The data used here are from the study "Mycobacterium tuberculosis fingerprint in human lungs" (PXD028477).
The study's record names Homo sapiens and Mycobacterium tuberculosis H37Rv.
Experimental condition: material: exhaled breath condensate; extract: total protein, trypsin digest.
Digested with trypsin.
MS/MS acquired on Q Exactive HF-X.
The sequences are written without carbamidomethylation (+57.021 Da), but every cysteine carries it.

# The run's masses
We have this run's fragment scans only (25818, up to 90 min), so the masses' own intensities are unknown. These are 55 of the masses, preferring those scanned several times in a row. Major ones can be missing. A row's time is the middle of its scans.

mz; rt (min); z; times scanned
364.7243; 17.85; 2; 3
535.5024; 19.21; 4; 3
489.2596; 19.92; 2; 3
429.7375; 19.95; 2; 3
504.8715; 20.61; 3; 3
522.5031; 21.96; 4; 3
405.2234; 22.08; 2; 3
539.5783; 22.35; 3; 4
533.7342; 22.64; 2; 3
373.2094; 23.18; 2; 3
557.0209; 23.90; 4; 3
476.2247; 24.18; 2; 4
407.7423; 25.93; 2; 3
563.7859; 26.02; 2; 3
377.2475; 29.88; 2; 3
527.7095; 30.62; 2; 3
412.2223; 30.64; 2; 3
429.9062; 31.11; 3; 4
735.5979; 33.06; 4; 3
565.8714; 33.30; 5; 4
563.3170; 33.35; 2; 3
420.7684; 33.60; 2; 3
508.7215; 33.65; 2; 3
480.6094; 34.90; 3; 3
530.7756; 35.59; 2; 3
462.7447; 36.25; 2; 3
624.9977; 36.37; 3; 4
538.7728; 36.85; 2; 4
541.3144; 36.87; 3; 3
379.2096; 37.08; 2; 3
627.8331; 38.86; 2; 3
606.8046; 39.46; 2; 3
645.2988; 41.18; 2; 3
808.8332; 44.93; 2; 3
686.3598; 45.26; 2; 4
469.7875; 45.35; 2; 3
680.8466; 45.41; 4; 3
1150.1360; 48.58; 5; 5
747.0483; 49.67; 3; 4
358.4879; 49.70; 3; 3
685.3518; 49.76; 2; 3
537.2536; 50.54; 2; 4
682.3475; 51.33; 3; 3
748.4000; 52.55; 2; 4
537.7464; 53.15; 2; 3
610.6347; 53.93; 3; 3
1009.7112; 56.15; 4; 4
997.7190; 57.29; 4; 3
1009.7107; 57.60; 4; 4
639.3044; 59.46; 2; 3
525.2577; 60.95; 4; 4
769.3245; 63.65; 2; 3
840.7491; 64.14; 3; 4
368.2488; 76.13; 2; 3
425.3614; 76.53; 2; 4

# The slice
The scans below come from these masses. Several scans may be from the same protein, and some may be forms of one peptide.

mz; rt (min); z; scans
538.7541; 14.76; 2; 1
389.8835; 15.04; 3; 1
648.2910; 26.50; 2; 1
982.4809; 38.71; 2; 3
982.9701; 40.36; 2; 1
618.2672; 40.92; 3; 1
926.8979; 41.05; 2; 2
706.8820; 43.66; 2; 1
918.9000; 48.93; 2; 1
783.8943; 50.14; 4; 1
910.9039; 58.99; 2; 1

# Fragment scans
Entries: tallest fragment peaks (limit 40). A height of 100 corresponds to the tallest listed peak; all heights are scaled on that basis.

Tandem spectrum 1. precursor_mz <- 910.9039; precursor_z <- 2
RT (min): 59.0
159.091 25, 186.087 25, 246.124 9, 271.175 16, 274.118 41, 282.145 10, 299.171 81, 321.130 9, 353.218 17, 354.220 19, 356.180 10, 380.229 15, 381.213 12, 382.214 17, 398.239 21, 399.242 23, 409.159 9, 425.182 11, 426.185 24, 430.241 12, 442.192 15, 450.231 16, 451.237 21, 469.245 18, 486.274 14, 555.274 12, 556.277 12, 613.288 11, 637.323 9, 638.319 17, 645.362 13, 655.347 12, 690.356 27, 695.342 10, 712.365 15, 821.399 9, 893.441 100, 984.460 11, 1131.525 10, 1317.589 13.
Candidate: LGSDMGEFYMPYPGTR
Certainty: probable, 90%
Annotation:
ion	m/z
y(4)+	430.24
y(6)+ +PY	690.36
y(7)+ +M	821.40
y(8)+ +Y	984.46
y(9)+ +F	1131.53
y(11)+ +GE	1317.59

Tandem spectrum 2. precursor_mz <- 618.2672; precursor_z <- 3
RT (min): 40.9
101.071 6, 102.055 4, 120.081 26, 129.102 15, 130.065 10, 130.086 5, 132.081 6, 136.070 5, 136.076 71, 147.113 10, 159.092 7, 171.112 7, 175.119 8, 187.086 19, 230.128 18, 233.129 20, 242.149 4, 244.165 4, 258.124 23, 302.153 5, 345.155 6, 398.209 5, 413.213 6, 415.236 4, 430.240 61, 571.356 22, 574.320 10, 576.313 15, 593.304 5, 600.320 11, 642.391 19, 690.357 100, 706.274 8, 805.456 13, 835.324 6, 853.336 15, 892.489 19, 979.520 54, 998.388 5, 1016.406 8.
Candidate: LGSDM[Oxidation]GEFYM[Oxidation]PYPGTR
Certainty: secure, 99%
Annotation:
ion	m/z
y(1)+ +R	175.12
y(4)+ +PGT	430.24
y(5)+ +Y	593.30
y(6)+ +P	690.36
b(2)+ +LG	171.11
b(7)+	706.27
b(8)+ +F	853.34
b(9)+ +Y	1016.41
y(4)-NH3+	413.21
b(8)-H2O+	835.32
b(9)-H2O+	998.39
immonium E	102.06
immonium F	120.08
immonium Y	136.08

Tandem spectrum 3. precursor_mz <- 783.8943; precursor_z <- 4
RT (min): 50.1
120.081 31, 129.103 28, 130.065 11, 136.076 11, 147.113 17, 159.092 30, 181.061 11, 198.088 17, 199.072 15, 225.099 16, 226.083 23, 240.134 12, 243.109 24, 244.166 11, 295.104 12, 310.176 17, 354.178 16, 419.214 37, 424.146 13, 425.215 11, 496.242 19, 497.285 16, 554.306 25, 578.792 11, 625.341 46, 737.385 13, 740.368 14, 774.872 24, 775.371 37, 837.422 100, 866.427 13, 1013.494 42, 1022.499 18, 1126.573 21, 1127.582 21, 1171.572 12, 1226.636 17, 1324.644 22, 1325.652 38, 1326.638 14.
Candidate: FSDPSKPNGQIWTGVIGSPAANAPDAGPPQR
Certainty: uncertain, 60%
Annotation:
ion	m/z
y(4)+	497.29
y(5)+ +G	554.31
y(6)+ +A	625.34
y(7)+ +D	740.37
y(8)+ +P	837.42
y(8)++	419.21
y(10)+ +NA	1022.50
b(11)+	1171.57
int(PAA)	240.13
int(PAAN)	354.18
int(PAANA)	425.22
immonium F	120.08
immonium W	159.09

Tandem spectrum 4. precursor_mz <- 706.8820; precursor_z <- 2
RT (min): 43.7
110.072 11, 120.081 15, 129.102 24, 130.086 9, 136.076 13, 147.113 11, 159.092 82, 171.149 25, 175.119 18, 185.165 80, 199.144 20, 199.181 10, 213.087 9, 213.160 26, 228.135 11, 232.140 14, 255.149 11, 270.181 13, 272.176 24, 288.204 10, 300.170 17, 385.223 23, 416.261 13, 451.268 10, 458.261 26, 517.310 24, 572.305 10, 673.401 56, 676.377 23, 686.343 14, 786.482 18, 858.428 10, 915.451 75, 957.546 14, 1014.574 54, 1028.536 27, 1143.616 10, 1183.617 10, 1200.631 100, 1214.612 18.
Candidate: VVWLGTANNPVDK
Certainty: secure, 99%
Annotation:
ion	m/z
y(1)+ +K	147.11
y(4)+ +PVD	458.26
y(5)+ +N	572.31
y(6)+ +N	686.34
y(8)+ +TA	858.43
y(9)+ +G	915.45
y(10)+ +L	1028.54
y(11)+ +W	1214.61
b(2)+ +VV	199.14
b(3)+ +W	385.22
y(1)-H2O+	129.10
y(1)-NH3+	130.09
a(2)+	171.15
immonium W	159.09

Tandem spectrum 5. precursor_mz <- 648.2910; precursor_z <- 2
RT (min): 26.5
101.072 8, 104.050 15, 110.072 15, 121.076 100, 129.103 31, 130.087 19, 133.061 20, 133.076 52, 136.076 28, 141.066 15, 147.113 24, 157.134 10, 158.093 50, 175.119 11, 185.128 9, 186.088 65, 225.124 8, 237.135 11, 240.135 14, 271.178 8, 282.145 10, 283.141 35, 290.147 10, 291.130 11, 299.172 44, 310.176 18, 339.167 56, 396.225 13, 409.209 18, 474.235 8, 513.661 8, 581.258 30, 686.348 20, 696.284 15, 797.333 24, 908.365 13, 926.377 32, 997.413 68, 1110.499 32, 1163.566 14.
Candidate: NALAETDGDFDK
Certainty: secure, 99%
Annotation:
ion	m/z
y(1)+ +K	147.11
y(3)+ +FD	409.21
y(5)+ +GD	581.26
y(6)+ +D	696.28
y(7)+ +T	797.33
y(8)+ +E	926.38
y(9)+ +A	997.41
y(10)+ +L	1110.50
b(2)+ +NA	186.09
b(3)+ +L	299.17
y(1)-H2O+	129.10
y(1)-NH3+	130.09
y(8)-H2O+	908.37
b(3)-NH3+	282.15
a(2)+	158.09
a(3)+	271.18
int(AL-CO)	157.13
int(AL)	185.13

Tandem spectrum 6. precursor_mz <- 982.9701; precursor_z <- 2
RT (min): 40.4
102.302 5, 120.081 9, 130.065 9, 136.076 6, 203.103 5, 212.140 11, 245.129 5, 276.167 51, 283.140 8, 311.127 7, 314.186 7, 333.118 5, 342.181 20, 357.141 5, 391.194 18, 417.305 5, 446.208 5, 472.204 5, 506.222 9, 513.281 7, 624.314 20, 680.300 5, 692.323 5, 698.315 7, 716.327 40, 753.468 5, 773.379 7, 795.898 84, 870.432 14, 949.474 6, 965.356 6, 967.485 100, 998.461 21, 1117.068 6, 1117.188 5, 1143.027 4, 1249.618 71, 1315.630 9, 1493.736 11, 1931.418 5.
Candidate: TTGDPPFPGQPPPVAN[Deamidated]DTR
Certainty: secure, 99%
Annotation:
ion	m/z
y(2)+ +TR	276.17
y(3)+ +D	391.19
y(4)+ +N[Deamidated]	506.22
y(7)+ +PVA	773.38
y(8)+ +P	870.43
y(9)+ +P	967.49
y(12)+ +PGQ	1249.62
y(14)+ +PF	1493.74
y(15)++ +P	795.90
b(2)+ +TT	203.10
b(5)+ +GDP	472.20
b(7)+ +PF	716.33
b(10)+ +PGQ	998.46
y(9)-H2O+	949.47
b(4)-H2O+	357.14
b(7)-H2O+	698.32
int(PF)	245.13
int(PGQ)	283.14
int(PPF)	342.18
int(PPFPGQ)	624.31
immonium F	120.08

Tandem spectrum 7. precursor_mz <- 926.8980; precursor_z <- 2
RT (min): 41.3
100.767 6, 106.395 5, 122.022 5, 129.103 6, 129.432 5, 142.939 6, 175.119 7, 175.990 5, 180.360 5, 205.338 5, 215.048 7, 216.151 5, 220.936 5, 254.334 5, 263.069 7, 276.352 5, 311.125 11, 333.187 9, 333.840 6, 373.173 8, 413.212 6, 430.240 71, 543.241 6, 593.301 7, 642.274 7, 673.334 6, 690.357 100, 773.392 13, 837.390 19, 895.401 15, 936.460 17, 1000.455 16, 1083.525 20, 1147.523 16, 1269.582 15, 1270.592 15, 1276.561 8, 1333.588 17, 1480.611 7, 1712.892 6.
Same neutral mass as scan 2, at another charge and at about the same time. Recurring here: that scan's y(1)+, y(4)+, y(5)+ and y(6)+.
Candidate: LGSDM[Oxidation]GEFYM[Oxidation]PYPGTR
Certainty: secure, 99%
Annotation:
ion	m/z
y(1)+ +R	175.12
y(3)+ +GT	333.19
y(4)+ +P	430.24
y(5)+ +Y	593.30
y(6)+ +P	690.36
y(7)+ +M[Oxidation]	837.39
y(8)+ +Y	1000.46
y(9)+ +F	1147.52
y(10)+ +E	1276.56
y(11)+ +G	1333.59
y(12)+ +M[Oxidation]	1480.61
b(4)+	373.17
y(4)-NH3+	413.21
y(6)-NH3+	673.33
y(7)-CH4SO+	773.39
y(8)-CH4SO+	936.46
y(9)-CH4SO+	1083.53
y(11)-CH4SO+	1269.58
b(7)-CH4SO+	642.27
int(DM[Oxidation])	263.07
y(11)-CH4SO+ isotope	1270.59

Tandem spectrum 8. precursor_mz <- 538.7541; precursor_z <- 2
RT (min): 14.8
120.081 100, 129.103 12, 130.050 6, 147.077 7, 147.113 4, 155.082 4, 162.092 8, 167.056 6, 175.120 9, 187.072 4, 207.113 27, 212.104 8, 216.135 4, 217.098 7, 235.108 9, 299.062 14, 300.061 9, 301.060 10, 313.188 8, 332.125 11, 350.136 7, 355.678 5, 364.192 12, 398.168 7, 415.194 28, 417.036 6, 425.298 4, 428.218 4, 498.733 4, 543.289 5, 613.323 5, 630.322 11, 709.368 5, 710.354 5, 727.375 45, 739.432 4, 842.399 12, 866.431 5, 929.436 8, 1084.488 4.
Candidate: FSDPSKPNGQ
Certainty: secure, 99%
Annotation:
ion	m/z
y(1)+ +Q	147.08
y(4)+ +PNG	415.19
y(5)+ +K	543.29
y(6)+ +S	630.32
y(7)+ +P	727.38
y(7)++	364.19
y(8)+ +D	842.40
y(9)+ +S	929.44
b(2)+ +FS	235.11
b(3)+ +D	350.14
y(1)-NH3+	130.05
y(2)-NH3+	187.07
y(4)-NH3+	398.17
y(7)-H2O+	709.37
y(7)-NH3+	710.35
y(7)-NH3++	355.68
b(2)-H2O+	217.10
b(3)-H2O+	332.13
a(2)+	207.11
int(PN)	212.10
int(SK)	216.14
int(PSK)	313.19
int(DPSK)	428.22
immonium F	120.08

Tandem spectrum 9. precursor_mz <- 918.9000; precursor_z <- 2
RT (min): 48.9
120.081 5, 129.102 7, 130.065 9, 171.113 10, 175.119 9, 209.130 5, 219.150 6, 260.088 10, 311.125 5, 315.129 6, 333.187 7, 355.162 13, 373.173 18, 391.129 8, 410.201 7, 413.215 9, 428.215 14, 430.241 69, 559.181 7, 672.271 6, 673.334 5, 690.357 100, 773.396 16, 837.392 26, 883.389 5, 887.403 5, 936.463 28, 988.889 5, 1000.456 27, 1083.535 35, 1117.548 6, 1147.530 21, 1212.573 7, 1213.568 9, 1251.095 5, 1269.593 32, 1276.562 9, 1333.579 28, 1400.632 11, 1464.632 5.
Compared with scan 2, this peptide measures about 15.99 Da lighter. Recurring here: scan 2's b(2)+, y(1)+, y(4)+ and y(6)+.
Candidate: LGSDMGEFYM[Oxidation]PYPGTR
Certainty: secure, 99%
Annotation:
ion	m/z
y(1)+ +R	175.12
y(3)+ +GT	333.19
y(4)+ +P	430.24
y(6)+ +PY	690.36
y(7)+ +M[Oxidation]	837.39
y(8)+ +Y	1000.46
y(9)+ +F	1147.53
y(10)+ +E	1276.56
y(11)+ +G	1333.58
y(12)+ +M	1464.63
b(2)+ +LG	171.11
b(4)+ +SD	373.17
y(4)-NH3+	413.22
y(6)-NH3+	673.33
y(7)-CH4SO+	773.40
y(8)-CH4SO+	936.46
y(10)-CH4SO+	1212.57
y(11)-CH4SO+	1269.59
y(12)-CH4SO+	1400.63
b(4)-H2O+	355.16
b(7)-H2O+	672.27
int(GSD)	260.09
int(GSDM)	391.13
immonium F	120.08
y(10)-CH4SO+ isotope	1213.57

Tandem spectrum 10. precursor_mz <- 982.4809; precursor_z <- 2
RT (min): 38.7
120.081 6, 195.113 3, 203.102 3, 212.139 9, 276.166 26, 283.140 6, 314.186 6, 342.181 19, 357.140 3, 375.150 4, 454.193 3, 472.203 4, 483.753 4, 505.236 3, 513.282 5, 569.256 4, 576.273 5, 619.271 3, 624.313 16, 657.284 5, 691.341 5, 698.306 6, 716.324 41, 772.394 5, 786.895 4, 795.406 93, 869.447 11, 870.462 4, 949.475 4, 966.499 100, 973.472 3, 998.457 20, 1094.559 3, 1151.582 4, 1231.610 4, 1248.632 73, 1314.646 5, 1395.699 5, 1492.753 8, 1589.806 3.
Relative to scan 6, the neutral mass is about 0.98 Da lighter. Shared peaks include that scan's b(2)+, b(5)+, b(7)+, b(10)+ and y(2)+. Shifted by that mass: that scan's y(4)+ to 505.24, y(7)+ to 772.39, y(8)+ to 869.45, y(9)+ to 966.50, y(12)+ to 1248.63.
Candidate: TTGDPPFPGQPPPVANDTR
Certainty: secure, 99%
Annotation:
ion	m/z
y(2)+ +TR	276.17
y(4)+ +ND	505.24
y(5)+ +A	576.27
y(7)+ +PV	772.39
y(8)+ +P	869.45
y(9)+ +P	966.50
y(9)++	483.75
y(10)+ +Q	1094.56
y(11)+ +G	1151.58
y(12)+ +P	1248.63
y(13)+ +F	1395.70
y(14)+ +P	1492.75
y(15)+ +P	1589.81
y(15)++	795.41
b(2)+ +TT	203.10
b(4)+ +GD	375.15
b(5)+ +P	472.20
b(6)+ +P	569.26
b(7)+ +F	716.32
b(10)+ +PGQ	998.46
y(9)-NH3+	949.48
y(12)-NH3+	1231.61
y(15)-NH3++	786.90
b(4)-H2O+	357.14
b(5)-H2O+	454.19
precursor-H2O++	973.47
int(PP)	195.11
int(PGQ)	283.14
int(PPF)	342.18
int(PPFPGQ)	624.31
immonium F	120.08

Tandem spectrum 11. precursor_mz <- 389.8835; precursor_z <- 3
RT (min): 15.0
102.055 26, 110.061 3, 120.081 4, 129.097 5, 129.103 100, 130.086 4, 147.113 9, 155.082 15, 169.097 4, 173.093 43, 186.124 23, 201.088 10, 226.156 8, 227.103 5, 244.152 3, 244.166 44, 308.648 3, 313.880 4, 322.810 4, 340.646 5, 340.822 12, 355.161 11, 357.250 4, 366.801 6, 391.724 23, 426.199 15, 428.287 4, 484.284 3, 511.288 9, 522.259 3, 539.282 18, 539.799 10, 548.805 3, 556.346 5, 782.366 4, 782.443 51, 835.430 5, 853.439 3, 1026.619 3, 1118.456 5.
Candidate: AEGKPEQALPK
Certainty: secure, 99%
Annotation:
ion	m/z
y(1)+ +K	147.11
y(2)+ +P	244.17
y(3)+ +L	357.25
y(4)+ +A	428.29
y(5)+ +Q	556.35
y(7)+ +PE	782.44
y(7)++	391.72
y(9)++ +GK	484.28
y(10)++ +E	548.81
b(2)+ +AE	201.09
y(1)-H2O+	129.10
y(1)-NH3+	130.09
y(2)-H2O+	226.16
y(10)-H2O++	539.80
a(2)+	173.09
int(GK)	186.12
int(PE)	227.10
int(PEQ)	355.16
int(PEQA)	426.20
int(PEQAL)	539.28
immonium E	102.06

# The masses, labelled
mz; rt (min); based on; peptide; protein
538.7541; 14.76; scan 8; FSDPSKPNGQ; apa
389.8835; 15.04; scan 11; AEGKPEQALPK; tsf
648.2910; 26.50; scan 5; NALAETDGDFDK; tsf
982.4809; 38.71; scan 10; TTGDPPFPGQPPPVANDTR; apa
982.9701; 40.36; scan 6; TTGDPPFPGQPPPVAN[Deamidated]DTR; apa
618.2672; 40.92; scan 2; LGSDM[Oxidation]GEFYM[Oxidation]PYPGTR; apa
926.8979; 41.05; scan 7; LGSDM[Oxidation]GEFYM[Oxidation]PYPGTR; apa
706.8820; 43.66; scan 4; VVWLGTANNPVDK; apa
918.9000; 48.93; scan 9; LGSDMGEFYM[Oxidation]PYPGTR; apa
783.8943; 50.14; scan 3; FSDPSKPNGQIWTGVIGSPAANAPDAGPPQR (uncertain); apa, if the peptide is right
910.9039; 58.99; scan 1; LGSDMGEFYMPYPGTR; apa

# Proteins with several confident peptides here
- Scans 1, 2, 4, 6, 7, 8, 9 and 10: 4 peptides of Alanine and proline-rich secreted protein Apa (apa, P9WIR7, Mycobacterium tuberculosis). These scans cover residues 146-164, 189-204, 228-237 and 261-273 of its 325 residues. Scan 3 may belong here too.
- Scans 5 and 11: 2 peptides of Elongation factor Ts (tsf, P9WNM1, Mycobacterium tuberculosis). These scans cover residues 25-36 and 211-221 of its 271 residues.